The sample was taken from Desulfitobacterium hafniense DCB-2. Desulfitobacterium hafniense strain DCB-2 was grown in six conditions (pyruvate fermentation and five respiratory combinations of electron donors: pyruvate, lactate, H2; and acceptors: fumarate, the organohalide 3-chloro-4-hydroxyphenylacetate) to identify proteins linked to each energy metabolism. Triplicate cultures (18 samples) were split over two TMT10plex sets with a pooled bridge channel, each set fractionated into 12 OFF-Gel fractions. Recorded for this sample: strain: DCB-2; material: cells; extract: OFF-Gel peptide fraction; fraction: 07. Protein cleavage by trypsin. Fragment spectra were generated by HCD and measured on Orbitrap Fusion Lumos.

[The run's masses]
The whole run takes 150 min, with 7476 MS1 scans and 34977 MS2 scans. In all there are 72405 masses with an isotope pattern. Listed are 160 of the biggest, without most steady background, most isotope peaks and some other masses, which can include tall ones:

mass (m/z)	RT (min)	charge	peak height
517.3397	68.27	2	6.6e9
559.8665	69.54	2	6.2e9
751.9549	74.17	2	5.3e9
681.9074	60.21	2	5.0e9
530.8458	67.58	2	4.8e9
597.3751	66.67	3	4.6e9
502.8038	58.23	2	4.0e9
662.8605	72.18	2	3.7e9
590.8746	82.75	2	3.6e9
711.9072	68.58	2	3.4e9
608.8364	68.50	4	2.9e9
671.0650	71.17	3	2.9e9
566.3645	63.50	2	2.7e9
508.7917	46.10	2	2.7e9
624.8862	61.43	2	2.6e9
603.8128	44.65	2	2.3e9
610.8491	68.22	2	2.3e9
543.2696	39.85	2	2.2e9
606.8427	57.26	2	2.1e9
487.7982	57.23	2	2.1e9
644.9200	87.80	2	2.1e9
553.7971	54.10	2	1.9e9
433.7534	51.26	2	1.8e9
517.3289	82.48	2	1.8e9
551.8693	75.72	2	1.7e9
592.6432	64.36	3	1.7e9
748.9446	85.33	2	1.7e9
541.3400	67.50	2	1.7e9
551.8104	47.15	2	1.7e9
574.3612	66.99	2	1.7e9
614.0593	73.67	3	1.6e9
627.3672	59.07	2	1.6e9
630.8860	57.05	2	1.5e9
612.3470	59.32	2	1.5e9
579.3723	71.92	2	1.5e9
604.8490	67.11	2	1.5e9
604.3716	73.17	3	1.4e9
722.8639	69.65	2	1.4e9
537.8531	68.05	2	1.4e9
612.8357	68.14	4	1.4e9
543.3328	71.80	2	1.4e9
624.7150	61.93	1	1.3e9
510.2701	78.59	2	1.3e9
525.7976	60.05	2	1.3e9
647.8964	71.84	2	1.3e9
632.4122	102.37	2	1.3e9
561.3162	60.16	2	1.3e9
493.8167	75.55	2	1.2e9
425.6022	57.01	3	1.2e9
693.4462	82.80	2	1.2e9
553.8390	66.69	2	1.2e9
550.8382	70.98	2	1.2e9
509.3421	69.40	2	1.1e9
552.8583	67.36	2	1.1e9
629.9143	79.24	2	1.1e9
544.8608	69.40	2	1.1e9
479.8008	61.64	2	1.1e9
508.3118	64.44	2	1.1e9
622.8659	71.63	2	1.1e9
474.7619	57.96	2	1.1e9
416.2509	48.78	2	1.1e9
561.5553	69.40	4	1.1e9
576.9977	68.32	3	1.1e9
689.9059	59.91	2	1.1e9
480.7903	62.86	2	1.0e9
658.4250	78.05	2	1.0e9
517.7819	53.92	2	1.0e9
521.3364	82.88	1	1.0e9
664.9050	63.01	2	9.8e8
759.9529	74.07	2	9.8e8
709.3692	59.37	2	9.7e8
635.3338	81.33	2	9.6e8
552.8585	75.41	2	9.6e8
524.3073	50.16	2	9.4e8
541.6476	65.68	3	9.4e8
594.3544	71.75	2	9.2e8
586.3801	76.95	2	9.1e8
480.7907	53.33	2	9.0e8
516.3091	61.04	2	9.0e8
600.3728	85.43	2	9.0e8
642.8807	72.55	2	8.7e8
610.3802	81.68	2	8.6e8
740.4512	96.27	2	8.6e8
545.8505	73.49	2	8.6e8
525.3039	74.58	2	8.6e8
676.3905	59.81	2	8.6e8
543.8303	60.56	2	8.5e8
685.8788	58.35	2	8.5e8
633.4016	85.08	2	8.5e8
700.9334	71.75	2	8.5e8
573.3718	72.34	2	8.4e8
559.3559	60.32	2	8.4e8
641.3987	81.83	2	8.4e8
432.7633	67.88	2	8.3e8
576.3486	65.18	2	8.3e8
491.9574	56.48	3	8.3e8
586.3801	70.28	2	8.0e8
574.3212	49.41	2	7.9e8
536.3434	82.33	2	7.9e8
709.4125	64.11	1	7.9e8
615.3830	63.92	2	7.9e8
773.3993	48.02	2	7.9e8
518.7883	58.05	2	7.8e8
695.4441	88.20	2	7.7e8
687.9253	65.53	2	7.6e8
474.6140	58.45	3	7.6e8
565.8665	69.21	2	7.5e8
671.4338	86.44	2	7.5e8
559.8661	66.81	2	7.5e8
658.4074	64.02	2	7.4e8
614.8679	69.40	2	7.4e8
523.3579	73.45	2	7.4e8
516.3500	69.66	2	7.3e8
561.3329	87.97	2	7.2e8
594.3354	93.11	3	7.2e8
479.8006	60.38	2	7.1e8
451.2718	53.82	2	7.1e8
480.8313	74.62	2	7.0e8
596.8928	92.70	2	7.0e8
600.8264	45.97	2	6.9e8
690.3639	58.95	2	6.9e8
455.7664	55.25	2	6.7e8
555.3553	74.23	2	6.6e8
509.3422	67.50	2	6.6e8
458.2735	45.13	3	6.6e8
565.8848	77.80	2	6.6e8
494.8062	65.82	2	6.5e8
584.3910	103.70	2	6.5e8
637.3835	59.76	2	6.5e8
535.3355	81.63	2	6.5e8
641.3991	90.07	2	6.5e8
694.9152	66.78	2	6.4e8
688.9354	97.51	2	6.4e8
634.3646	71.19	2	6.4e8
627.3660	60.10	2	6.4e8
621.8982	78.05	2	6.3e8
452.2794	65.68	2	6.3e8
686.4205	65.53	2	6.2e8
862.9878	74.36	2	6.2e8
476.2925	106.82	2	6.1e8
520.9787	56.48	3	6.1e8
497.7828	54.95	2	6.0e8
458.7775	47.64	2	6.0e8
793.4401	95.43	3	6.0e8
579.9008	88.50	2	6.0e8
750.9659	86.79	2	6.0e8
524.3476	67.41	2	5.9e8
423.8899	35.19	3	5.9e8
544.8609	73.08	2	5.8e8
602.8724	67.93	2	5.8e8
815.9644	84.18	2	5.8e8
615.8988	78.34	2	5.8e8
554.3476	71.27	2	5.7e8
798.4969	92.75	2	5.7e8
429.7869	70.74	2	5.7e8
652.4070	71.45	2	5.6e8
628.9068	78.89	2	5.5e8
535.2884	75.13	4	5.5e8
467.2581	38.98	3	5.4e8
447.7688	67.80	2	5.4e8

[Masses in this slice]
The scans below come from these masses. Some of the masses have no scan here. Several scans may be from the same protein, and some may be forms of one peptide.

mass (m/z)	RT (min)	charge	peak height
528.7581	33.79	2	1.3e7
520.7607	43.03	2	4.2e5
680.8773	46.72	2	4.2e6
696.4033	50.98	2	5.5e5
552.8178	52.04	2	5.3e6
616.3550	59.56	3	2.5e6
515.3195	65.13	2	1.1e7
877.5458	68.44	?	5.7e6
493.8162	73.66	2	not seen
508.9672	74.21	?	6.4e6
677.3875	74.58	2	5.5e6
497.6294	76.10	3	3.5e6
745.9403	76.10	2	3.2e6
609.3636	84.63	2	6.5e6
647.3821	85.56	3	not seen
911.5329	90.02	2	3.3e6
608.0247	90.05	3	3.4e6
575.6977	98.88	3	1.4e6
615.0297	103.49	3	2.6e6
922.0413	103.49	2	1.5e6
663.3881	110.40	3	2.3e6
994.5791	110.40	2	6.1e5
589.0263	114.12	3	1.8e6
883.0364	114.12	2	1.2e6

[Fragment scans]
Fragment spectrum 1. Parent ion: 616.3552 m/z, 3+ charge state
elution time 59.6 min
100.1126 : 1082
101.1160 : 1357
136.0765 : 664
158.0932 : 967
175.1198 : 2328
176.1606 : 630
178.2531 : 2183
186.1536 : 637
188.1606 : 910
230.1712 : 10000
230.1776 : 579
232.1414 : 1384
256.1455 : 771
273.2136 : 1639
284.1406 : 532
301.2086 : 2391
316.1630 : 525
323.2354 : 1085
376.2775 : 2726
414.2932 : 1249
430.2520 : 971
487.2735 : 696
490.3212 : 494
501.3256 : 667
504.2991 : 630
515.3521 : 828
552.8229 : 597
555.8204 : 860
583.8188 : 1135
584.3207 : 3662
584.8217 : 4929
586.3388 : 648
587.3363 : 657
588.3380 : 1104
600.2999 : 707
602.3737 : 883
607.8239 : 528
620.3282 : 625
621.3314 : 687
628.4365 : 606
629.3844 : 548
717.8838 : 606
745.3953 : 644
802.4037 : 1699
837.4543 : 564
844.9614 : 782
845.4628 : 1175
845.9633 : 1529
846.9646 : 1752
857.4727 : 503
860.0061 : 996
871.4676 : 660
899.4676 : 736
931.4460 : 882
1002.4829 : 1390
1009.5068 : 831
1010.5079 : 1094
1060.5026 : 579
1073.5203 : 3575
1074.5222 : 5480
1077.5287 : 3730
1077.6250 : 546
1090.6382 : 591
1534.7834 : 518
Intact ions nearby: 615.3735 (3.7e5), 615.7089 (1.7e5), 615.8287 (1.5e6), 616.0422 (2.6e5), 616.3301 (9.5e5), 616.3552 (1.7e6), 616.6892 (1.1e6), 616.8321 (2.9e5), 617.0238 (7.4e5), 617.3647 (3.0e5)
Annotated peaks: 230.1712 = cleaved tag, 376.2775 = y1, 301.2086 = b1, 273.2136 = a1, 414.2932 = b2, 323.2354 = y3^2+, 515.3521 = y2-NH3, 501.3256 = b3, 628.4365 = y3-NH3, 629.3844 = b4, 857.4727 = b6
Candidate: (tmt)-ALSQNNESEIRK(tmt) (very high)
From: RNA polymerase, sigma 54 subunit, RpoN (Dhaf_4719, B8FXW3)

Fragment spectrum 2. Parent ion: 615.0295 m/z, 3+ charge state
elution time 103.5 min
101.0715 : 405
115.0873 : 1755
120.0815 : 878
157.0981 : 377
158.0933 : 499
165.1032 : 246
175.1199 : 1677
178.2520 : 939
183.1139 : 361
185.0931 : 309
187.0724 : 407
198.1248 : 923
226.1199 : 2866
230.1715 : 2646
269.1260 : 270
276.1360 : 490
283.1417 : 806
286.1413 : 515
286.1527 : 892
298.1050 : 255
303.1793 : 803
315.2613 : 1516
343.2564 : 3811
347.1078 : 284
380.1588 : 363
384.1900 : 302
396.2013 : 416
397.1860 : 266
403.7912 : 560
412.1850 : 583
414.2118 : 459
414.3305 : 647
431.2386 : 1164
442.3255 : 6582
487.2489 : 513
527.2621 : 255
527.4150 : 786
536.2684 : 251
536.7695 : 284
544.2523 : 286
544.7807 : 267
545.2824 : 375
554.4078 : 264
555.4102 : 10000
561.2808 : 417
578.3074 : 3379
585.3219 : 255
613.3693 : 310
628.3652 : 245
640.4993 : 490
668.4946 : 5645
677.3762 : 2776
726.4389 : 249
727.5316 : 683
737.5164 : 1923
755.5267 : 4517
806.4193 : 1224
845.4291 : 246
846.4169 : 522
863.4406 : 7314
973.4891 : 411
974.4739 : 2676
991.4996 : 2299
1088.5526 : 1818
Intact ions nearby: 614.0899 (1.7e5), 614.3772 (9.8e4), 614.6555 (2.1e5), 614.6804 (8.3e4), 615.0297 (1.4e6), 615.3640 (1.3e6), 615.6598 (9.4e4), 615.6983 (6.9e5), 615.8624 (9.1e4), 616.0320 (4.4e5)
Annotated peaks: 555.4102 = b3, 863.4406 = y7, 442.3255 = b2, 668.4946 = b4, 755.5267 = b5, 343.2564 = b1, 578.3074 = y4, 226.1199 = internal PQ, 677.3762 = y5, 974.4739 = y8-NH3, 230.1715 = cleaved tag, 991.4996 = y8, 737.5164 = b5-H2O, 1088.5526 = y9, 175.1199 = y1, 315.2613 = a1, 806.4193 = y6, 431.2386 = y3, 198.1248 = internal PQ-CO, 286.1527 = y2-NH3, 120.0815 = F immonium, 283.1417 = internal PQG, 303.1793 = y2, 527.4150 = a3, 727.5316 = a5, 414.3305 = a2, 412.1850 = internal PQGE, 846.4169 = y7-NH3, 286.1413 = internal GEV, 487.2489 = y8-H2O^2+, 158.0933 = y1-NH3, 276.1360 = internal FQ, 640.4993 = a4, 414.2118 = y3-NH3, 561.2808 = y4-NH3, 973.4891 = y8-H2O, 187.0724 = internal GE, 101.0715 = Q immonium, 157.0981 = internal SP-CO, 185.0931 = internal SP, 536.7695 = y9-NH3^2+ M+1, 544.7807 = y9^2+, 536.2684 = y9-NH3^2+, 845.4291 = y7-H2O
Candidate: (tmt)-IVLLSPQGEVFQQR (very high)
From: tRNA (guanine-N(1)-)-methyltransferase (trmD, Q24UA9)

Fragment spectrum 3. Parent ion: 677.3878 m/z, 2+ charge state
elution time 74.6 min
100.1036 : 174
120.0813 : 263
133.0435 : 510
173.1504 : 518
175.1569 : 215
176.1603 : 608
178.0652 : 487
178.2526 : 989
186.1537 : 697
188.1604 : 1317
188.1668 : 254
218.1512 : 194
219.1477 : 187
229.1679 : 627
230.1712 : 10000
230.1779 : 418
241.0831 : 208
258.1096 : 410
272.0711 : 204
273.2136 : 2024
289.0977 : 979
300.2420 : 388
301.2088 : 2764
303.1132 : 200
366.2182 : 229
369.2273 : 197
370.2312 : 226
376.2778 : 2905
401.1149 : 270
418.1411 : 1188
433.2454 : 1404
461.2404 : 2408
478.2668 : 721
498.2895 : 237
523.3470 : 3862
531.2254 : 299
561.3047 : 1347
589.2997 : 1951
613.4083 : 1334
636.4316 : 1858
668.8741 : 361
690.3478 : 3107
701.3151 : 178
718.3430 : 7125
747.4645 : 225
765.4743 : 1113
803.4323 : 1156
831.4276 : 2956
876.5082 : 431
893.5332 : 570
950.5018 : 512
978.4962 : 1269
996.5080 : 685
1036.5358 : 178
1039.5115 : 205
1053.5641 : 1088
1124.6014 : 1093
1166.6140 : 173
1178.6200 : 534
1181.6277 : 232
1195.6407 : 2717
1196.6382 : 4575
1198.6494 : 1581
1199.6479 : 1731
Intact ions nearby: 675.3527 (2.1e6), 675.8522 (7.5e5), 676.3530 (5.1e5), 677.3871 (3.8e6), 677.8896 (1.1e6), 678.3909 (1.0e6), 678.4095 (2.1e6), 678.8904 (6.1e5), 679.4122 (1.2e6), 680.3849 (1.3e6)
Annotated peaks: 230.1712 = cleaved tag, 718.3430 = b4, 523.3470 = y2, 690.3478 = a4, 831.4276 = b5, 376.2778 = y1, 301.2088 = b1, 461.2404 = b2, 273.2136 = a1, 589.2997 = b3, 636.4316 = y3, 433.2454 = a2, 561.3047 = a3, 978.4962 = b6, 418.1411 = internal C(cam)QE, 803.4323 = a5, 765.4743 = y4, 1053.5641 = y6, 289.0977 = internal C(cam)Q, 893.5332 = y5, 950.5018 = a6, 133.0435 = C(cam) immonium, 876.5082 = y5-NH3, 258.1096 = internal QE, 668.8741 = precursor-NH3^2+, 531.2254 = internal C(cam)QEI, 120.0813 = F immonium, 747.4645 = y4-H2O, 701.3151 = b4-NH3, 1036.5358 = y6-NH3
Candidate: (tmt)-AC(cam)QEIFK(tmt) (very high)
From: Threonylcarbamoyl-AMP synthase (Dhaf_4831, B8FZ74)

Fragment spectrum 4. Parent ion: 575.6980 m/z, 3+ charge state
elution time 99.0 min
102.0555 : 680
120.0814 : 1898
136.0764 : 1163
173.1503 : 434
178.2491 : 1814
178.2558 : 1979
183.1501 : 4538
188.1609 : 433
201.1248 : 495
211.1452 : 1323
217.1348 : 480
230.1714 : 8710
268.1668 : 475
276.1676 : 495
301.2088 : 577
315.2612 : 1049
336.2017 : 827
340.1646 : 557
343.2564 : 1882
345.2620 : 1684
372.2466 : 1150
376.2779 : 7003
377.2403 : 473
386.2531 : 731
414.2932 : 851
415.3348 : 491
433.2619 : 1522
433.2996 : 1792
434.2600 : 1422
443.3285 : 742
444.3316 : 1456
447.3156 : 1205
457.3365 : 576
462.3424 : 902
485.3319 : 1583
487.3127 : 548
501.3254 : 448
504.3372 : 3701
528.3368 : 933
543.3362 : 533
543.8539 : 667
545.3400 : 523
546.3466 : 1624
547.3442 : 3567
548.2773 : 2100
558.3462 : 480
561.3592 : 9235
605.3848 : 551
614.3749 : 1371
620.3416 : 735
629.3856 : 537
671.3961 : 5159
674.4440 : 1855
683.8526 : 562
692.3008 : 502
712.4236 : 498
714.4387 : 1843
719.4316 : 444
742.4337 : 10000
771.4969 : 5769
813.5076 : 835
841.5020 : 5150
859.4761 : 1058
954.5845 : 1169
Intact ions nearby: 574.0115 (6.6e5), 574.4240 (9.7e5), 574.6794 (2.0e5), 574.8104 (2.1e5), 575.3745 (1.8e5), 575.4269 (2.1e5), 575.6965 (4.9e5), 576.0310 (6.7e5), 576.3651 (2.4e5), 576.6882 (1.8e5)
Annotated peaks: 742.4337 = b6, 561.3592 = y4, 230.1714 = cleaved tag, 376.2779 = y1, 771.4969 = y6, 671.3961 = b5, 841.5020 = b7, 183.1501 = internal LP-CO, 504.3372 = y3, 674.4440 = y5, 714.4387 = a6, 485.3319 = b3, 614.3749 = b4, 211.1452 = internal LP, 447.3156 = y2, 954.5845 = b8, 372.2466 = b2, 813.5076 = a7, 386.2531 = y6^2+, 102.0555 = E immonium, 301.2088 = b1, 457.3365 = a3, 487.3127 = y3-NH3, 268.1668 = internal PIG
Candidate: (tmt)-AALEGAVLPIGGAK(tmt) (very high)
From: Malate dehydrogenase (Dhaf_4412, B8FVL5)

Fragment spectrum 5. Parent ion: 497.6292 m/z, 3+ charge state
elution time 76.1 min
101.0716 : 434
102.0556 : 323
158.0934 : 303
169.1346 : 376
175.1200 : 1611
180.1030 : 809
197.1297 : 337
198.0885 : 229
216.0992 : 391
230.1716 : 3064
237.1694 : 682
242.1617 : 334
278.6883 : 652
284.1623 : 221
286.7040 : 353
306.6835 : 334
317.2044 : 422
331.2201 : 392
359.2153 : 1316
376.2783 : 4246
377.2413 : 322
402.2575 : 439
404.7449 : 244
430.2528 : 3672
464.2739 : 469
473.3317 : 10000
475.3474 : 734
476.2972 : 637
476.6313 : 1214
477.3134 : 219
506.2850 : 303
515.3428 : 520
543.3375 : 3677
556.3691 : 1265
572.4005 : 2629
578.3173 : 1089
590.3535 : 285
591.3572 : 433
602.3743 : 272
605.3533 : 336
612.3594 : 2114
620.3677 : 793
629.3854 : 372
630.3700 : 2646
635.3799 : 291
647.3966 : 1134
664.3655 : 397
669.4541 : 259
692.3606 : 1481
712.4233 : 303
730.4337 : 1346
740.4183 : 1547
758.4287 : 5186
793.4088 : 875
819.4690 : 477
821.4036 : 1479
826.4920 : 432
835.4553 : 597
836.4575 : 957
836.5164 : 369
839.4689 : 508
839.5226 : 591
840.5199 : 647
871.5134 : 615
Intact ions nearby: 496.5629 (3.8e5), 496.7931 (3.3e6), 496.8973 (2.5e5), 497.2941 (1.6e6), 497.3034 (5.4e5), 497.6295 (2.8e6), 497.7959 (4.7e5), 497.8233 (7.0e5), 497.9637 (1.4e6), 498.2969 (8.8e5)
Annotated peaks: 473.3317 = y2, 758.4287 = b5, 376.2783 = y1, 543.3375 = b3, 430.2528 = b2, 230.1716 = cleaved tag, 630.3700 = b4, 612.3594 = b4-H2O, 740.4183 = b5-H2O, 730.4337 = a5, 359.2153 = b1, 556.3691 = y3-CH4SO, 620.3677 = y3, 237.1694 = y2^2+, 476.2972 = precursor-CH4SO^3+, 871.5134 = b6, 515.3428 = a3, 402.2575 = a2, 101.0716 = Q immonium, 331.2201 = a1, 216.0992 = internal SQ, 102.0556 = E immonium, 602.3743 = a4, 669.4541 = y4-CH4SO, 198.0885 = internal SQ-H2O
Candidate: (tmt)-EALSQIM(ox)PK(tmt) (very high)
From: Hut operon positive regulatory protein (Dhaf_3396, B8FPI2)

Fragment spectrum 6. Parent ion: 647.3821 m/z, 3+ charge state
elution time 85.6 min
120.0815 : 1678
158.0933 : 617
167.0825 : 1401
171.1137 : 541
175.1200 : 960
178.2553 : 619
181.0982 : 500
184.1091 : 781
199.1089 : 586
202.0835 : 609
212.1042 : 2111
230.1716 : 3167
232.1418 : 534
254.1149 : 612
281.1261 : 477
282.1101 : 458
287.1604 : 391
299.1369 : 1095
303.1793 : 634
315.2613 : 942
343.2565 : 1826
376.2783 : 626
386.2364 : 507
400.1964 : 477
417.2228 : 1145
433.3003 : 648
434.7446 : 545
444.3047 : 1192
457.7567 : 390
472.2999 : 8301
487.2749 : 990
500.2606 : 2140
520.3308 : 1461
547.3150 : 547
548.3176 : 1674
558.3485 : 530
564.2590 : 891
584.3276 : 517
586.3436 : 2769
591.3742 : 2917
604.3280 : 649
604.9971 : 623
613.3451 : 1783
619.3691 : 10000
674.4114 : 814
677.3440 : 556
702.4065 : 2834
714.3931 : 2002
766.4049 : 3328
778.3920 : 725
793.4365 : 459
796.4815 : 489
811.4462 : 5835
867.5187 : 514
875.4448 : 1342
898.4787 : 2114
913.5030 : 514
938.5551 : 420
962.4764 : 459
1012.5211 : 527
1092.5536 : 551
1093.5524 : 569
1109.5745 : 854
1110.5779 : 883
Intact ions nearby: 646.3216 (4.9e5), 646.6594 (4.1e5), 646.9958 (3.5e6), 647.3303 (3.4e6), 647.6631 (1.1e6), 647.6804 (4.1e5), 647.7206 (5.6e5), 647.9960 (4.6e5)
Annotated peaks: 230.1716 = cleaved tag, 586.3436 = b4, 520.3308 = y3, 487.2749 = b3, 433.3003 = y2, 376.2783 = y1, 558.3485 = a4, 867.5187 = b7, 796.4815 = b6, 938.5551 = b8
Candidate: (tmt)-EAGVPIAAPSANLSGK(tmt) (high)
From: Threonylcarbamoyl-AMP synthase (Dhaf_4831, B8FZ74)

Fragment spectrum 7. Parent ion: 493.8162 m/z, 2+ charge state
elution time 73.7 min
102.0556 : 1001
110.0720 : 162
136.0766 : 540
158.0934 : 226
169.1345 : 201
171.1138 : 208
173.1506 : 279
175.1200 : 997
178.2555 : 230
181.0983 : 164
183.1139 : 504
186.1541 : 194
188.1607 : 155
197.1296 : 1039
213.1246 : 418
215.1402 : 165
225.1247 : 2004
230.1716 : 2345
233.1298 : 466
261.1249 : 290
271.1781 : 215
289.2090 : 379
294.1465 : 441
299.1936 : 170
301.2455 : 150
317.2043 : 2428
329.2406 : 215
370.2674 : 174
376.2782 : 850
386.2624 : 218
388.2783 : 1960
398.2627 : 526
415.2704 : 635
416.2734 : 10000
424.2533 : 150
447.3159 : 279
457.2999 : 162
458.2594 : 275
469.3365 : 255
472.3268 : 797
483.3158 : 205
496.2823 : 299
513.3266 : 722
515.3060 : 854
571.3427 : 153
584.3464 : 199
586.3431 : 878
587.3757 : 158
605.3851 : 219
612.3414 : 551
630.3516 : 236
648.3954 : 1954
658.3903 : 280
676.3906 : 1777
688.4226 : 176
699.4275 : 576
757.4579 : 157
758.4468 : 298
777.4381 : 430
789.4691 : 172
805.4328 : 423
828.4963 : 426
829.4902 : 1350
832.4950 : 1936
Annotated peaks: 230.1716 = cleaved tag, 175.1200 = y1, 586.3431 = b4, 515.3060 = b3, 472.3268 = y4, 699.4275 = b5, 658.3903 = y6, 158.0934 = y1-NH3, 329.2406 = b1, 271.1781 = y2-NH3, 301.2455 = a1
Candidate: (tmt)-VADAIIR (high)
From: RNA polymerase, sigma 54 subunit, RpoN (Dhaf_4719, B8FXW3)

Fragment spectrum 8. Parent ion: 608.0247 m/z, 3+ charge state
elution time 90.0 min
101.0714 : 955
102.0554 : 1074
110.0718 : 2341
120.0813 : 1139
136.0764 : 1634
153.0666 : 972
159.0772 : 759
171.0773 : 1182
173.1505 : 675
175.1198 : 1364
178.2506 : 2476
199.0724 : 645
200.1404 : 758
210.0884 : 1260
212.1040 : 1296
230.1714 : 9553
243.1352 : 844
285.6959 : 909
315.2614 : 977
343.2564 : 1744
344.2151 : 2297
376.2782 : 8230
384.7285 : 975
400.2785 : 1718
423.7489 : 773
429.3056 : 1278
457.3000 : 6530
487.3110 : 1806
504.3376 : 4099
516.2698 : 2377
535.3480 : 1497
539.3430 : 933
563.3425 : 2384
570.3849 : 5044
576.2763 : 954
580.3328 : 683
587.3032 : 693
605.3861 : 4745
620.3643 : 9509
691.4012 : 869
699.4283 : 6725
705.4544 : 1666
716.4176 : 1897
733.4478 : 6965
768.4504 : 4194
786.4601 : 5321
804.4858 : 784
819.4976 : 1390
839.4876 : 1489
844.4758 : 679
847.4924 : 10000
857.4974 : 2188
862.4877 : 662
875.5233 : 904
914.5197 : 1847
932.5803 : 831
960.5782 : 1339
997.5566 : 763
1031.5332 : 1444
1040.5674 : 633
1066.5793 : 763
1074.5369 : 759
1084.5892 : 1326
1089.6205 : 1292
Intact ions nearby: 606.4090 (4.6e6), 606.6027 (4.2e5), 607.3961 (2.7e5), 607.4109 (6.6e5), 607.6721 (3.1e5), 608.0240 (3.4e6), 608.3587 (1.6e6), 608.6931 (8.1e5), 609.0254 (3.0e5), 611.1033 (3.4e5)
Annotated peaks: 847.4924 = b6, 230.1714 = cleaved tag, 620.3643 = b4, 376.2782 = y1, 733.4478 = b5, 605.3861 = y3, 504.3376 = y2, 563.3425 = b3, 716.4176 = y4-NH3, 487.3110 = y2-NH3, 343.2564 = b1, 400.2785 = b2, 705.4544 = a5, 136.0764 = Y immonium, 535.3480 = a3, 819.4976 = a6, 960.5782 = b7, 1089.6205 = b8, 102.0554 = E immonium, 315.2614 = a1, 101.0714 = Q immonium, 243.1352 = internal LE, 932.5803 = a7, 844.4758 = y5-H2O, 862.4877 = y5
Candidate: (tmt)-IGYGLNLEQTQK(tmt) (very high)
From: RNA polymerase, sigma 54 subunit, RpoN (Dhaf_4719, B8FXW3)

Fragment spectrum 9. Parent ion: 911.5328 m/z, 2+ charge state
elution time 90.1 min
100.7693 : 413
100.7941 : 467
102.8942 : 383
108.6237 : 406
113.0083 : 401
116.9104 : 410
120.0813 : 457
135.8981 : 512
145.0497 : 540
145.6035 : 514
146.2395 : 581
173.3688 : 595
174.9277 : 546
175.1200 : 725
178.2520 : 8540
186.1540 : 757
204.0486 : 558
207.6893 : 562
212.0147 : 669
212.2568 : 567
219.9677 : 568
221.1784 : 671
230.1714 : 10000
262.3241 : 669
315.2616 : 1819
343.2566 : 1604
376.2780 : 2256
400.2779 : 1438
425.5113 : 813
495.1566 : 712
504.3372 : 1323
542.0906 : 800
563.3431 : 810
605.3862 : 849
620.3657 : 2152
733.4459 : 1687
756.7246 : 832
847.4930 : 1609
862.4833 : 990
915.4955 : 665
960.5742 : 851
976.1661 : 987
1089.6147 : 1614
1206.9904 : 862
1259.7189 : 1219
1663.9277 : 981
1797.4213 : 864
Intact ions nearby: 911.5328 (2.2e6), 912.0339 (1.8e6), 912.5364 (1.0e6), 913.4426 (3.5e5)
The same neutral mass as scan 8, in a different charge state and at about the same time. Shared peaks include scan 8's b5, b6, b7, b8, y1, y2, y3 and y5.
Annotated peaks: 230.1714 = cleaved tag, 376.2780 = y1, 620.3657 = b4, 315.2616 = a1, 733.4459 = b5, 1089.6147 = b8, 847.4930 = b6, 343.2566 = b1, 400.2779 = b2, 504.3372 = y2, 1259.7189 = y9, 862.4833 = y5, 960.5742 = b7, 605.3862 = y3, 563.3431 = b3
Candidate: (tmt)-IGYGLNLEQTQK(tmt) (very high)
From: RNA polymerase, sigma 54 subunit, RpoN (Dhaf_4719, B8FXW3)

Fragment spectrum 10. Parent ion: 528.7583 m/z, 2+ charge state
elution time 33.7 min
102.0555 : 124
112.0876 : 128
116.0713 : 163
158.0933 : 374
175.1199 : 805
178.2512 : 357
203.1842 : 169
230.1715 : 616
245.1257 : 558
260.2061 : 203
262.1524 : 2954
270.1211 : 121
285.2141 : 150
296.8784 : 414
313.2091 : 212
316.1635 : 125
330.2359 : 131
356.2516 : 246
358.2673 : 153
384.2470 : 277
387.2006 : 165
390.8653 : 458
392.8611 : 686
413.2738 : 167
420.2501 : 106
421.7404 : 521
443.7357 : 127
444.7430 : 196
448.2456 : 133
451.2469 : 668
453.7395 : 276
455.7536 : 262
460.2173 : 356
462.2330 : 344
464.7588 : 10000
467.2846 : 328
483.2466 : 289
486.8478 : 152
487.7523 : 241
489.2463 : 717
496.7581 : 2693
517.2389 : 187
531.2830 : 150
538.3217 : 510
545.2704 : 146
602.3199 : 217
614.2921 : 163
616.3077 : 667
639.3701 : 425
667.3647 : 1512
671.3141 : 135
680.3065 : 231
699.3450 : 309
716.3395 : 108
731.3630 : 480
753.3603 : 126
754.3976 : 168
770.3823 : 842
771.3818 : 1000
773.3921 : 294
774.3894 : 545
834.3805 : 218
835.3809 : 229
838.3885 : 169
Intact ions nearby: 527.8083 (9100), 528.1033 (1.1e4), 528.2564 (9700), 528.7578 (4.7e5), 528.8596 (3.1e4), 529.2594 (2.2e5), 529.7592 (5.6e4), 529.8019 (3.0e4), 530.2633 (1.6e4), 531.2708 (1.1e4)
Annotated peaks: 262.1524 = y2, 496.7581 = precursor-CH4SO^2+, 175.1199 = y1, 616.3077 = y6-CH4SO, 230.1715 = cleaved tag, 245.1257 = y2-NH3, 731.3630 = b5-CH4SO, 158.0933 = y1-NH3, 462.2330 = y4, 384.2470 = b2-CH4SO, 680.3065 = y6, 602.3199 = b4-CH4SO, 531.2830 = b3-CH4SO, 545.2704 = y5-CH4SO, 448.2456 = b2, 112.0876 = R-NH3 immonium, 102.0555 = E immonium, 420.2501 = a2
Candidate: (tmt)-M(ox)AM(ox)AESR (very high)
From: Hut operon positive regulatory protein (Dhaf_3396, B8FPI2)

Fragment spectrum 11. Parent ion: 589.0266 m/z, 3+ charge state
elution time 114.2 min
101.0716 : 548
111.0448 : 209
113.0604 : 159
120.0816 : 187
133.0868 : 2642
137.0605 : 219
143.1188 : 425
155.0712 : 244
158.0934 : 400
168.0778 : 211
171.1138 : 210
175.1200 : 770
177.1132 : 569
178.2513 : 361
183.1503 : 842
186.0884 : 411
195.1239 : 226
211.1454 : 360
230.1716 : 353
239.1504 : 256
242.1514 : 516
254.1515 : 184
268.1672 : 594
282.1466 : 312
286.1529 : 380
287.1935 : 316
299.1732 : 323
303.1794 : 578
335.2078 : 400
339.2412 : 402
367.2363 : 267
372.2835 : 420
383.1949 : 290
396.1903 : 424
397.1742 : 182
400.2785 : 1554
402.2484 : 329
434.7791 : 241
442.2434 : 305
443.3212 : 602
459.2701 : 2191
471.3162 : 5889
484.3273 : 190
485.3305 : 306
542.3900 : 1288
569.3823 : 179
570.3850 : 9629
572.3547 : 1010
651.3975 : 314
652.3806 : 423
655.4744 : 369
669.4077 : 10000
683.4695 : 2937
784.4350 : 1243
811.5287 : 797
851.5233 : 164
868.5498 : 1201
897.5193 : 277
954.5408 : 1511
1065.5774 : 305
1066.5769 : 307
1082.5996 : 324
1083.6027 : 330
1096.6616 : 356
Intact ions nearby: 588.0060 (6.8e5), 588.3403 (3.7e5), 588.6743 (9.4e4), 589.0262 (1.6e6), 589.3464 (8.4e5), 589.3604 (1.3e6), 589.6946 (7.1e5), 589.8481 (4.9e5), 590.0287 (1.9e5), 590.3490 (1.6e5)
Annotated peaks: 669.4077 = y7, 570.3850 = b4, 471.3162 = b3, 683.4695 = b5, 459.2701 = y5, 400.2785 = b2, 954.5408 = y10, 542.3900 = a4, 784.4350 = y8, 868.5498 = b7, 572.3547 = y6, 183.1503 = internal PL-CO, 811.5287 = b6, 175.1200 = y1, 443.3212 = a3, 268.1672 = internal PLG, 303.1794 = y3, 101.0716 = Q immonium, 242.1514 = internal IQ, 143.1188 = internal AV-CO, 652.3806 = y7-NH3, 372.2835 = a2, 186.0884 = internal QG, 158.0934 = y1-NH3, 335.2078 = y7^2+, 286.1529 = y3-NH3, 655.4744 = a5, 211.1454 = internal PL, 1096.6616 = b9, 230.1716 = cleaved tag, 1083.6027 = y11 M+1, 402.2484 = y4, 1082.5996 = y11, 299.1732 = internal IQG, 287.1935 = b1, 1066.5769 = y11-NH3 M+1, 442.2434 = y5-NH3, 1065.5774 = y11-NH3, 383.1949 = internal GLDP, 897.5193 = y9, 367.2363 = internal PLGV, 171.1138 = internal AV, 851.5233 = b7-NH3
Candidate: (tmt)-GLAVIQGLDPLGVGAR (very high)
From: RNA polymerase, sigma 54 subunit, RpoN (Dhaf_4719, B8FXW3)

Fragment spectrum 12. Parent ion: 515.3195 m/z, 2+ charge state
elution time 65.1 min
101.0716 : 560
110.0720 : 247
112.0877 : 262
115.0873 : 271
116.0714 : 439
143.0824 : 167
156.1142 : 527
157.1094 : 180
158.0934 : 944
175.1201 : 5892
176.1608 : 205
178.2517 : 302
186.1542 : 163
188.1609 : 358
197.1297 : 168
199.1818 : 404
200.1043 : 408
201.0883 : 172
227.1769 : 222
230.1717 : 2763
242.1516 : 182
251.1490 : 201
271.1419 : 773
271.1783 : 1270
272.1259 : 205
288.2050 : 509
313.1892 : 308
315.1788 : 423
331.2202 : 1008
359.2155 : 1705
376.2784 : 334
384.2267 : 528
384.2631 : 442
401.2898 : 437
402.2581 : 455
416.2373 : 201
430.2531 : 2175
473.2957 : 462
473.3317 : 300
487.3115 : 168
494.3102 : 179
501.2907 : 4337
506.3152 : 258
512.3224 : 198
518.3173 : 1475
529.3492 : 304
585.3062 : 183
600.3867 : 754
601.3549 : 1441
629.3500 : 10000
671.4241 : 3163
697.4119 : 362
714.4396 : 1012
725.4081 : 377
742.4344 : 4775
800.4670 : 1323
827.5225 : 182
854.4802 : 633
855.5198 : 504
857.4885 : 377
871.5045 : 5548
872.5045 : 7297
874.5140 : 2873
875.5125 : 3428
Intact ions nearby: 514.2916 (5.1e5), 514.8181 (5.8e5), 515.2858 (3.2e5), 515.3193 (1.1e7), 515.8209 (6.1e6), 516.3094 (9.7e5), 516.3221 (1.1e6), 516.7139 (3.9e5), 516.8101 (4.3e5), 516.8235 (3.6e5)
Annotated peaks: 629.3500 = b4, 175.1201 = y1, 742.4344 = b5, 501.2907 = b3, 671.4241 = y6, 230.1717 = cleaved tag, 430.2531 = b2, 359.2155 = b1, 601.3549 = a4, 271.1783 = y2-NH3, 714.4396 = a5, 331.2202 = a1, 158.0934 = y1-NH3, 271.1419 = internal AAQ, 600.3867 = y5, 101.0716 = Q immonium, 384.2267 = internal AAQL, 288.2050 = y2, 855.5198 = b6, 473.2957 = a3, 402.2581 = a2, 384.2631 = y3-NH3, 401.2898 = y3, 200.1043 = internal AQ, 199.1818 = internal LI-CO, 725.4081 = b5-NH3, 313.1892 = internal AQL, 529.3492 = y4, 115.0873 = internal AA-CO, 112.0877 = R-NH3 immonium, 506.3152 = precursor-H2O^2+, 227.1769 = internal LI, 512.3224 = y4-NH3, 827.5225 = a6, 242.1516 = internal QL, 157.1094 = y1-H2O, 143.0824 = internal AA
Candidate: (tmt)-EAAQLIR (very high)
From: Threonylcarbamoyl-AMP synthase (Dhaf_4831, B8FZ74)

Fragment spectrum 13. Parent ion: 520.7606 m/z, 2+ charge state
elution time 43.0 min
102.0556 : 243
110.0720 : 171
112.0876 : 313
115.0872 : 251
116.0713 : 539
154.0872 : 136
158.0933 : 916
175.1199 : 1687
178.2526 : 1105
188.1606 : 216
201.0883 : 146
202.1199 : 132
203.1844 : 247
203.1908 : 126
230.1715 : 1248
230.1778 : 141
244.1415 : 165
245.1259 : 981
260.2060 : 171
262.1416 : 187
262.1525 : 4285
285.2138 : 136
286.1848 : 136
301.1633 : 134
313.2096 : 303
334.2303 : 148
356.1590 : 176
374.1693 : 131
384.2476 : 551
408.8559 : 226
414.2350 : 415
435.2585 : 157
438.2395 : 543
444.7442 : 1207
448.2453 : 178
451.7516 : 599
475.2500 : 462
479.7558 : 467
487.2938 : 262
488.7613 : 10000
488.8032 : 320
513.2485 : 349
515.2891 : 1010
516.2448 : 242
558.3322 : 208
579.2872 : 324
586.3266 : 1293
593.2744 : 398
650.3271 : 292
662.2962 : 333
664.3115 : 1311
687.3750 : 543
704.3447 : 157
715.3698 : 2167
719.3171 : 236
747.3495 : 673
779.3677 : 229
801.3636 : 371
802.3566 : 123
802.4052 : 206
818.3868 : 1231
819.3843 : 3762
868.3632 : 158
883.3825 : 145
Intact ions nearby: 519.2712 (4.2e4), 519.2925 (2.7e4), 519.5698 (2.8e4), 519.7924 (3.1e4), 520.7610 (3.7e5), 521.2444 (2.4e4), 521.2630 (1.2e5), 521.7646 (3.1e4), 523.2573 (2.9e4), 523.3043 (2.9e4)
Relative to scan 10, this peptide measures about 16.00 Da lighter. Shared peaks include scan 10's b2, y1 and y2. Moved by the same mass: that scan's y6 to 664.3115.
Annotated peaks: 488.7613 = precursor-CH4SO^2+, 262.1525 = y2, 715.3698 = b5-CH4SO, 175.1199 = y1, 664.3115 = y6, 586.3266 = b4-CH4SO, 230.1715 = cleaved tag, 515.2891 = b3-CH4SO, 245.1259 = y2-NH3, 158.0933 = y1-NH3, 384.2476 = b2-CH4SO, 593.2744 = y5, 579.2872 = b3, 112.0876 = R-NH3 immonium, 650.3271 = b4, 102.0556 = E immonium, 779.3677 = b5, 802.4052 = b6-CH4SO, 448.2453 = b2, 244.1415 = y2-H2O, 374.1693 = y3-NH3
Candidate: (tmt)-M(ox)AMAESR (very high)
From: Hut operon positive regulatory protein (Dhaf_3396, B8FPI2)

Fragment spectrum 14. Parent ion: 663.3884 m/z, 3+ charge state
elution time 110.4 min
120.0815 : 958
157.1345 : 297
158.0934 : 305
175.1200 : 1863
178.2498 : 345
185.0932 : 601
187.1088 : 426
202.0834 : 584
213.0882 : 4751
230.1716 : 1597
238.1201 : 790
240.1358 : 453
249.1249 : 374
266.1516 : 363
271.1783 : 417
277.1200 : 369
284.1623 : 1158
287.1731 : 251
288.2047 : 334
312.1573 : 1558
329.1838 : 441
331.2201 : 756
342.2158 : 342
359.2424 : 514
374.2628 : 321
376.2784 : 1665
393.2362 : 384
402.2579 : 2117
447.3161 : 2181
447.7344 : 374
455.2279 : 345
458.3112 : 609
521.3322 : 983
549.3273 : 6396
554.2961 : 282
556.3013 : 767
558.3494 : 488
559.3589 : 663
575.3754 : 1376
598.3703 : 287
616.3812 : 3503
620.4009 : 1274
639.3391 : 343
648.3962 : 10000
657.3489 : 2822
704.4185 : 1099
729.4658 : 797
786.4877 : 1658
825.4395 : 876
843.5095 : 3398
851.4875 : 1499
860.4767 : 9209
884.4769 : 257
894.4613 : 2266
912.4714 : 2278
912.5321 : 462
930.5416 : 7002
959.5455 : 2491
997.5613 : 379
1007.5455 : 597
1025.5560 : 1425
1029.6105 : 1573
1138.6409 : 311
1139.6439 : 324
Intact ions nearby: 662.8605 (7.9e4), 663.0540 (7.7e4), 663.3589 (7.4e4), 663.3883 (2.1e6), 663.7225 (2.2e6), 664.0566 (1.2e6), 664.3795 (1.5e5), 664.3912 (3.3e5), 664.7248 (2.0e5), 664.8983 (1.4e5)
Annotated peaks: 648.3962 = b4, 860.4767 = b6, 930.5416 = y10, 549.3273 = b3, 213.0882 = internal PD, 616.3812 = y6, 843.5095 = y9, 959.5455 = b7, 402.2579 = b2, 175.1200 = y1, 786.4877 = y8, 230.1716 = cleaved tag, 1029.6105 = y11, 312.1573 = internal VPD, 620.4009 = a4, 521.3322 = a3, 120.0815 = F immonium, 729.4658 = y7, 331.2201 = b1, 559.3589 = y5, 458.3112 = y4, 185.0932 = internal PD-CO, 202.0834 = internal SGG, 359.2424 = y3, 912.5321 = y10-H2O, 329.1838 = internal GLGT, 187.1088 = internal VS, 271.1783 = y2-NH3, 342.2158 = y3-NH3, 288.2047 = y2, 374.2628 = a2, 158.0934 = y1-NH3, 598.3703 = y6-H2O
Candidate: (tmt)-TAFVPDVVSGGLGTVAIR (very high)
From: Threonylcarbamoyl-AMP synthase (Dhaf_4831, B8FZ74)

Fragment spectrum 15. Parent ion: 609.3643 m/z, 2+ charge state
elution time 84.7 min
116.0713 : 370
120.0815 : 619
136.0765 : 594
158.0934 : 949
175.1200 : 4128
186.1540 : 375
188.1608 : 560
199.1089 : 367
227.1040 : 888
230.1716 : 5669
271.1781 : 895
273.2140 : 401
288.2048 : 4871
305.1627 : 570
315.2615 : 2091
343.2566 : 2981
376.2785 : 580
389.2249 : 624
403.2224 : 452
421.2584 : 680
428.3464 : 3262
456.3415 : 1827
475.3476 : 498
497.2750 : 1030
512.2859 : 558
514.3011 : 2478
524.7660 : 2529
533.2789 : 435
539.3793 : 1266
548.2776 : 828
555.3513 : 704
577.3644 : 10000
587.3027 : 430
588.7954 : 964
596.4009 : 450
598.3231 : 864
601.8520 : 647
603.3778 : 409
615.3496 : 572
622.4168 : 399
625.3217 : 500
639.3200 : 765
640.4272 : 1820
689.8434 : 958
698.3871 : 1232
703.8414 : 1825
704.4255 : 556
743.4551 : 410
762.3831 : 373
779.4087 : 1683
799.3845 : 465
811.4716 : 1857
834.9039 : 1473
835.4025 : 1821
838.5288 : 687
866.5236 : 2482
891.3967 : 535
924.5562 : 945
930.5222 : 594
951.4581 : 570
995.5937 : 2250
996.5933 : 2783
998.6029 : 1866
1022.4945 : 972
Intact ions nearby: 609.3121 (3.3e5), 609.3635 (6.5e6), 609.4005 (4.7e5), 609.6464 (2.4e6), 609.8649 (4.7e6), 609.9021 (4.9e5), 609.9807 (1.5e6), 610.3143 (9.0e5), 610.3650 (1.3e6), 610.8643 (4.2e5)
Annotated peaks: 577.3644 = precursor-CH4SO^2+, 230.1716 = cleaved tag, 288.2048 = y2, 175.1200 = y1, 428.3464 = a2, 343.2566 = b1, 866.5236 = b6-CH4SO, 514.3011 = y4, 315.2615 = a1, 811.4716 = y7-CH4SO, 456.3415 = b2, 640.4272 = b4-CH4SO, 539.3793 = b3-CH4SO, 698.3871 = y6-CH4SO, 497.2750 = y4-NH3, 158.0934 = y1-NH3, 271.1781 = y2-NH3, 598.3231 = y5-NH3, 930.5222 = b6, 615.3496 = y5, 704.4255 = b4, 603.3778 = b3, 762.3831 = y6
Candidate: (tmt)-LIM(ox)TPELR (very high)
From: RNA polymerase, sigma 54 subunit, RpoN (Dhaf_4719, B8FXW3)

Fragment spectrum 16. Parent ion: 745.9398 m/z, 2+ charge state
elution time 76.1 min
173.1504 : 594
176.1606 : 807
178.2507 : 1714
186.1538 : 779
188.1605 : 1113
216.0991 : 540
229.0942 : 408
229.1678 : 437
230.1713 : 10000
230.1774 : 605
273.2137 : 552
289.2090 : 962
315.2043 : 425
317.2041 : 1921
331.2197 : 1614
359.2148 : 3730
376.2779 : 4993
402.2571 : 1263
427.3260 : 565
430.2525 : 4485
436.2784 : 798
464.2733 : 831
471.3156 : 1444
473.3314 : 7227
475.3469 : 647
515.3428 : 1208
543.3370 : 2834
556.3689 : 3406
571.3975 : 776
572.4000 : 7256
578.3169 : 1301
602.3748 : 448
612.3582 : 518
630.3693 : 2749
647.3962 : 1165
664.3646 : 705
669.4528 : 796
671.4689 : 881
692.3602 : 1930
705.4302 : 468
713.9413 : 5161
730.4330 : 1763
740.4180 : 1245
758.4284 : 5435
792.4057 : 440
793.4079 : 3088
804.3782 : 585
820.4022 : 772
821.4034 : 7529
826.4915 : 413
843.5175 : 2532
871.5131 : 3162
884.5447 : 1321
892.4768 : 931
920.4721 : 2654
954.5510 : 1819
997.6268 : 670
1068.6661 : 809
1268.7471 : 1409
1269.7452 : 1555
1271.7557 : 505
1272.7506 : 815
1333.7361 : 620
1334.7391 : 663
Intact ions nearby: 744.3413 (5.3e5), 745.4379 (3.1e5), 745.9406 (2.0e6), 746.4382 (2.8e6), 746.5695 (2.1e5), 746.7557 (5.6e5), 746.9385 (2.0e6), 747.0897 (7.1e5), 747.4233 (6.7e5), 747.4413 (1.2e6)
Same neutral mass as scan 5, in a different charge state and at about the same time. The peaks in common include scan 5's b1, b2, b3, b4, b5, b6, y1 and y2.
Annotated peaks: 230.1713 = cleaved tag, 473.3314 = y2, 758.4284 = b5, 713.9413 = precursor-CH4SO^2+, 376.2779 = y1, 430.2525 = b2, 359.2148 = b1, 556.3689 = y3-CH4SO, 871.5131 = b6, 543.3370 = b3, 630.3693 = b4, 843.5175 = a6, 954.5510 = b7-CH4SO, 730.4330 = a5, 331.2197 = a1, 884.5447 = y6-CH4SO, 402.2571 = a2, 740.4180 = b5-H2O, 515.3428 = a3, 1068.6661 = y8-CH4SO, 669.4528 = y4-CH4SO, 997.6268 = y7-CH4SO, 612.3582 = b4-H2O, 602.3748 = a4
Candidate: (tmt)-EALSQIM(ox)PK(tmt) (very high)
From: Hut operon positive regulatory protein (Dhaf_3396, B8FPI2)

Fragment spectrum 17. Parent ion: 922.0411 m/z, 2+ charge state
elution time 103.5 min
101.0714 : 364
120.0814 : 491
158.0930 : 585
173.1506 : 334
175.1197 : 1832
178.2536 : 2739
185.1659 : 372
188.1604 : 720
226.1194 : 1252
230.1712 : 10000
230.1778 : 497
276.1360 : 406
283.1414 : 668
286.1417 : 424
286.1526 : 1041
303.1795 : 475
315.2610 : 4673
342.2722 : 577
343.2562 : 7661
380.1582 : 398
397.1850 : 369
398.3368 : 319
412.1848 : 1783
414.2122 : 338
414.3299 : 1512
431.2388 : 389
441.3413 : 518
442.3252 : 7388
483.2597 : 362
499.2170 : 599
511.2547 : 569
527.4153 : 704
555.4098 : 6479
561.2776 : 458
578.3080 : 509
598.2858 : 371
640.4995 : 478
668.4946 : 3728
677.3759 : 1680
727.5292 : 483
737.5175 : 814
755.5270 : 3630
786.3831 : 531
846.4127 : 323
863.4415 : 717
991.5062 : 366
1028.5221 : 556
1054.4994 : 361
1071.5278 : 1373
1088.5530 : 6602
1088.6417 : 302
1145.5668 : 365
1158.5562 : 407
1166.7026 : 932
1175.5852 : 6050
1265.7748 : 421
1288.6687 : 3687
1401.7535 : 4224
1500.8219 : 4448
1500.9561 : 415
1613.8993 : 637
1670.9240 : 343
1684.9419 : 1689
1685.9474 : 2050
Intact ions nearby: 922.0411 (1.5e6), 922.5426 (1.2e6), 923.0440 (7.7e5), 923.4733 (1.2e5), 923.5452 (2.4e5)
Same neutral mass as scan 2, in a different charge state and at about the same time. Shared peaks include scan 2's y1, y2, y3, y4, y5, y7, y8 and y9.
Annotated peaks: 230.1712 = cleaved tag, 343.2562 = b1, 442.3252 = b2, 1088.5530 = y9, 555.4098 = b3, 1175.5852 = y10, 315.2610 = a1, 1500.8219 = y13, 1401.7535 = y12, 668.4946 = b4, 1288.6687 = y11, 755.5270 = b5, 175.1197 = y1, 412.1848 = internal PQGE, 677.3759 = y5, 414.3299 = a2, 1071.5278 = y9-NH3, 226.1194 = internal PQ, 286.1526 = y2-NH3, 1166.7026 = b9, 737.5175 = b5-H2O, 863.4415 = y7, 527.4153 = a3, 283.1414 = internal PQG, 158.0930 = y1-NH3, 511.2547 = internal PQGEV, 578.3080 = y4, 120.0814 = F immonium, 727.5292 = a5, 640.4995 = a4, 303.1795 = y2, 561.2776 = y4-NH3, 286.1417 = internal GEV, 1265.7748 = b10, 1158.5562 = y10-NH3, 276.1360 = internal FQ, 431.2388 = y3, 991.5062 = y8, 101.0714 = Q immonium, 414.2122 = y3-NH3, 846.4127 = y7-NH3
Candidate: (tmt)-IVLLSPQGEVFQQR (very high)
From: tRNA (guanine-N(1)-)-methyltransferase (trmD, Q24UA9)

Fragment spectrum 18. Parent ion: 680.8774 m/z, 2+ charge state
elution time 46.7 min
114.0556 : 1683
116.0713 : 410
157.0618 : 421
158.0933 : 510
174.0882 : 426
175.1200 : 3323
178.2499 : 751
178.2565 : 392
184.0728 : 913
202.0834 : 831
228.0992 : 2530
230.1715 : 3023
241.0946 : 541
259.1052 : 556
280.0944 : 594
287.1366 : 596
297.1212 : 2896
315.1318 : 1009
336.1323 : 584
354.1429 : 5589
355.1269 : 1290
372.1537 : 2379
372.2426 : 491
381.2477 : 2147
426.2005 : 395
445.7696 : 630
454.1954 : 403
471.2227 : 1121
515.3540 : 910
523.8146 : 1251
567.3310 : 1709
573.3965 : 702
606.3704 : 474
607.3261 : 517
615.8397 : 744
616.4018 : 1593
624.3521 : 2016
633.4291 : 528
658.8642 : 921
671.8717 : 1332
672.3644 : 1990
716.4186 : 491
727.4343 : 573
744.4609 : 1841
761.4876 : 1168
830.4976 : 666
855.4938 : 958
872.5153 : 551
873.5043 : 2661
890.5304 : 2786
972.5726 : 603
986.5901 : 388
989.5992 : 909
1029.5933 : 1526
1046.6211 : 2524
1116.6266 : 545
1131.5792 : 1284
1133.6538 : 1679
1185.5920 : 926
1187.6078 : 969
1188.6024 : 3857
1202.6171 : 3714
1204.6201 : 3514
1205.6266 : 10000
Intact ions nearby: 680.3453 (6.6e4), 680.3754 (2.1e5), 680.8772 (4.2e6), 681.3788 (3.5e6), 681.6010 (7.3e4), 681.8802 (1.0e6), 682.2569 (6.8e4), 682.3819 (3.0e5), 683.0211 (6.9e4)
Annotated peaks: 354.1429 = b4-H2O, 175.1200 = y1, 230.1715 = cleaved tag, 297.1212 = b3-H2O, 890.5304 = y5, 873.5043 = y5-NH3, 228.0992 = b2, 1046.6211 = y7, 372.1537 = b4, 624.3521 = y9^2+, 672.3644 = precursor-NH3^2+, 744.4609 = y4-NH3, 567.3310 = y8^2+, 114.0556 = b1, 1133.6538 = y8, 616.4018 = y3-NH3, 1029.5933 = y7-NH3, 671.8717 = precursor-H2O^2+, 355.1269 = b4-NH3, 523.8146 = y7^2+, 761.4876 = y4, 471.2227 = b5, 315.1318 = b3, 184.0728 = internal NS-H2O, 515.3540 = y2-NH3, 989.5992 = y6, 202.0834 = internal NS, 615.8397 = y9-NH3^2+, 445.7696 = y5^2+, 972.5726 = y6-NH3, 287.1366 = a3, 259.1052 = internal NSG, 872.5153 = y5-H2O, 1116.6266 = y8-NH3, 241.0946 = internal NSG-H2O, 633.4291 = y3, 158.0933 = y1-NH3, 716.4186 = internal EQTK(tmt), 174.0882 = internal NS-CO, 454.1954 = b5-NH3
Candidate: (ac)-ANSGVEQTK(tmt)R (very high)
From: Cobalt transport protein CbiN (cbiN, B8FVC0)

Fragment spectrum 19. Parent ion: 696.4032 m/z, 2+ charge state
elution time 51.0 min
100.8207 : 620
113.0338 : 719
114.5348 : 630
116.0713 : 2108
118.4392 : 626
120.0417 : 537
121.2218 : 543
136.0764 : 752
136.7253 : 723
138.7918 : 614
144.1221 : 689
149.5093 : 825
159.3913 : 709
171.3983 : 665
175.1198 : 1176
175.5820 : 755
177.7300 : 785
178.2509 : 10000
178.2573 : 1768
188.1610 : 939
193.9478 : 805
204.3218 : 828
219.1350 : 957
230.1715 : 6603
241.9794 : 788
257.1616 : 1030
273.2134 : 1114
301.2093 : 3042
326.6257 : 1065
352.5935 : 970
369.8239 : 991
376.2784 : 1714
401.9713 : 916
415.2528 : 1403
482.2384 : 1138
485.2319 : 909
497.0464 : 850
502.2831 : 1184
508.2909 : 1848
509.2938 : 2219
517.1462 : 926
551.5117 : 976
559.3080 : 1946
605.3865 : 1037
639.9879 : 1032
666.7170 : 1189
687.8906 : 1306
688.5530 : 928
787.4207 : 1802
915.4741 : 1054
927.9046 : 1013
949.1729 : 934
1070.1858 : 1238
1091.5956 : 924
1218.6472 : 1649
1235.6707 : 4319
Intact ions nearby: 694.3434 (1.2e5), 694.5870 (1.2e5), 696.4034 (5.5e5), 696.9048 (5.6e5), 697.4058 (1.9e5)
Annotated peaks: 230.1715 = cleaved tag, 301.2093 = b1, 559.3080 = b4, 787.4207 = b6, 376.2784 = y1, 415.2528 = b2, 687.8906 = precursor-NH3^2+, 502.2831 = b3, 273.2134 = a1, 915.4741 = b7, 605.3865 = y3, 1091.5956 = y8
Candidate: (tmt)-ANSGVEQTK(tmt) (very high)
From: Cobalt transport protein CbiN (cbiN, B8FVC0)

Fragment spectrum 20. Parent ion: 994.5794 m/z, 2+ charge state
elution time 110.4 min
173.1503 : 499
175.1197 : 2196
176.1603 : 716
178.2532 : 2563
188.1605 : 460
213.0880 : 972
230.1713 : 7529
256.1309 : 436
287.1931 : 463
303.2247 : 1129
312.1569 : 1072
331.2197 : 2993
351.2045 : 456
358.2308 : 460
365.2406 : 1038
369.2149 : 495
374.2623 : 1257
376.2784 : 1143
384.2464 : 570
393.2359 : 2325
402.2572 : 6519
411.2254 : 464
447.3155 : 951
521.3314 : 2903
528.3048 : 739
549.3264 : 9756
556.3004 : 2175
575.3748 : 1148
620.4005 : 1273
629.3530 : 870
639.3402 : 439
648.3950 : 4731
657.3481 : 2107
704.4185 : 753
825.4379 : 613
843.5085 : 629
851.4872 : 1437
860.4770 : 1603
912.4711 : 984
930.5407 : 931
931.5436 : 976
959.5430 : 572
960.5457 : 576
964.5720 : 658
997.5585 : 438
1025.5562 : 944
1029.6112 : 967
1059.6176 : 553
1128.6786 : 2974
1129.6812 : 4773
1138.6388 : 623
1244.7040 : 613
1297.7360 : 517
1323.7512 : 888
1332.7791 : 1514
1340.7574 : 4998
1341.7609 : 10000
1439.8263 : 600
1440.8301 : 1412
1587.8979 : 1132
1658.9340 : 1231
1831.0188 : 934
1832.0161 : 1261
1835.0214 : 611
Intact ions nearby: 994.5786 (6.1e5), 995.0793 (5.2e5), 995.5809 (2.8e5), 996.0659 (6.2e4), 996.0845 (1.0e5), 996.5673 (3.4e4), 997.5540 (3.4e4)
The same neutral mass as scan 14, at another charge and at about the same time. The peaks in common include that scan's b3, b4, b6, b7, y1, y9, y10 and y11.
Annotated peaks: 549.3264 = b3, 230.1713 = cleaved tag, 402.2572 = b2, 1340.7574 = y14, 648.3950 = b4, 331.2197 = b1, 1128.6786 = y12, 521.3314 = a3, 175.1197 = y1, 860.4770 = b6, 620.4005 = a4, 374.2623 = a2, 303.2247 = a1, 312.1569 = internal VPD, 931.5436 = a7, 213.0880 = internal PD, 1029.6112 = y11, 930.5407 = y10, 843.5085 = y9, 1439.8263 = y15, 960.5457 = b7 M+1, 959.5430 = b7, 384.2464 = b2-H2O, 411.2254 = internal VPDV
Candidate: (tmt)-TAFVPDVVSGGLGTVAIR (very high)
From: Threonylcarbamoyl-AMP synthase (Dhaf_4831, B8FZ74)

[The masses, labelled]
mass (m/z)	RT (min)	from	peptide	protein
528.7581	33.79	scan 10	(tmt)-M(ox)AM(ox)AESR	Hut operon positive regulatory protein (B8FPI2)
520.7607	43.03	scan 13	(tmt)-M(ox)AMAESR	Hut operon positive regulatory protein (B8FPI2)
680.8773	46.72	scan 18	(ac)-ANSGVEQTK(tmt)R	cbiN
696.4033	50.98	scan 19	(tmt)-ANSGVEQTK(tmt)	cbiN
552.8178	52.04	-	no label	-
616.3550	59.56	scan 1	(tmt)-ALSQNNESEIRK(tmt)	RNA polymerase, sigma 54 subunit, RpoN (B8FXW3)
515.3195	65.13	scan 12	(tmt)-EAAQLIR	Threonylcarbamoyl-AMP synthase (B8FZ74)
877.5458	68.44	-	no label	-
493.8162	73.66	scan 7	(tmt)-VADAIIR	RNA polymerase, sigma 54 subunit, RpoN (B8FXW3)
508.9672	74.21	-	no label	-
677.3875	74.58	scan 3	(tmt)-AC(cam)QEIFK(tmt)	Threonylcarbamoyl-AMP synthase (B8FZ74)
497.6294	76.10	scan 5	(tmt)-EALSQIM(ox)PK(tmt)	Hut operon positive regulatory protein (B8FPI2)
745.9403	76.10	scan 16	(tmt)-EALSQIM(ox)PK(tmt)	Hut operon positive regulatory protein (B8FPI2)
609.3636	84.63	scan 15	(tmt)-LIM(ox)TPELR	RNA polymerase, sigma 54 subunit, RpoN (B8FXW3)
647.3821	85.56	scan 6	(tmt)-EAGVPIAAPSANLSGK(tmt)	Threonylcarbamoyl-AMP synthase (B8FZ74)
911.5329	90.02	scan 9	(tmt)-IGYGLNLEQTQK(tmt)	RNA polymerase, sigma 54 subunit, RpoN (B8FXW3)
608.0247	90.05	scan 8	(tmt)-IGYGLNLEQTQK(tmt)	RNA polymerase, sigma 54 subunit, RpoN (B8FXW3)
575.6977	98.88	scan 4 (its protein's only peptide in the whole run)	(tmt)-AALEGAVLPIGGAK(tmt)	Malate dehydrogenase (B8FVL5) (rests on one peptide)
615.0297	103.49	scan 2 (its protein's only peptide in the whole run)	(tmt)-IVLLSPQGEVFQQR	trmD (rests on one peptide)
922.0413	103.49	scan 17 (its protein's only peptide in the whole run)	(tmt)-IVLLSPQGEVFQQR	trmD (rests on one peptide)
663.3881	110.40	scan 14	(tmt)-TAFVPDVVSGGLGTVAIR	Threonylcarbamoyl-AMP synthase (B8FZ74)
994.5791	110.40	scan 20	(tmt)-TAFVPDVVSGGLGTVAIR	Threonylcarbamoyl-AMP synthase (B8FZ74)
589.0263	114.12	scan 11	(tmt)-GLAVIQGLDPLGVGAR	RNA polymerase, sigma 54 subunit, RpoN (B8FXW3)
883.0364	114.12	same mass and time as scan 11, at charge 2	(tmt)-GLAVIQGLDPLGVGAR	RNA polymerase, sigma 54 subunit, RpoN (B8FXW3)

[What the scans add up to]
- Scans 1, 7, 8, 9, 11 and 15: 5 peptides of RNA polymerase, sigma 54 subunit, RpoN (Dhaf_4719, B8FXW3). These scans cover residues 3-22, 174-189, 299-310 and 336-342 of its 467 residues.
- Scans 3, 6, 12, 14 and 20: 4 peptides of Threonylcarbamoyl-AMP synthase (Dhaf_4831, B8FZ74). These scans cover residues 20-26, 50-56, 106-123 and 136-151 of its 348 residues.
- Scans 5, 10, 13 and 16: 2 peptides of Hut operon positive regulatory protein (Dhaf_3396, B8FPI2). These scans cover residues 15-21 and 84-92 of its 142 residues.
- Scans 18 and 19: 2 peptides of Cobalt transport protein CbiN (cbiN, B8FVC0). These scans cover residues 2-11 of its 103 residues.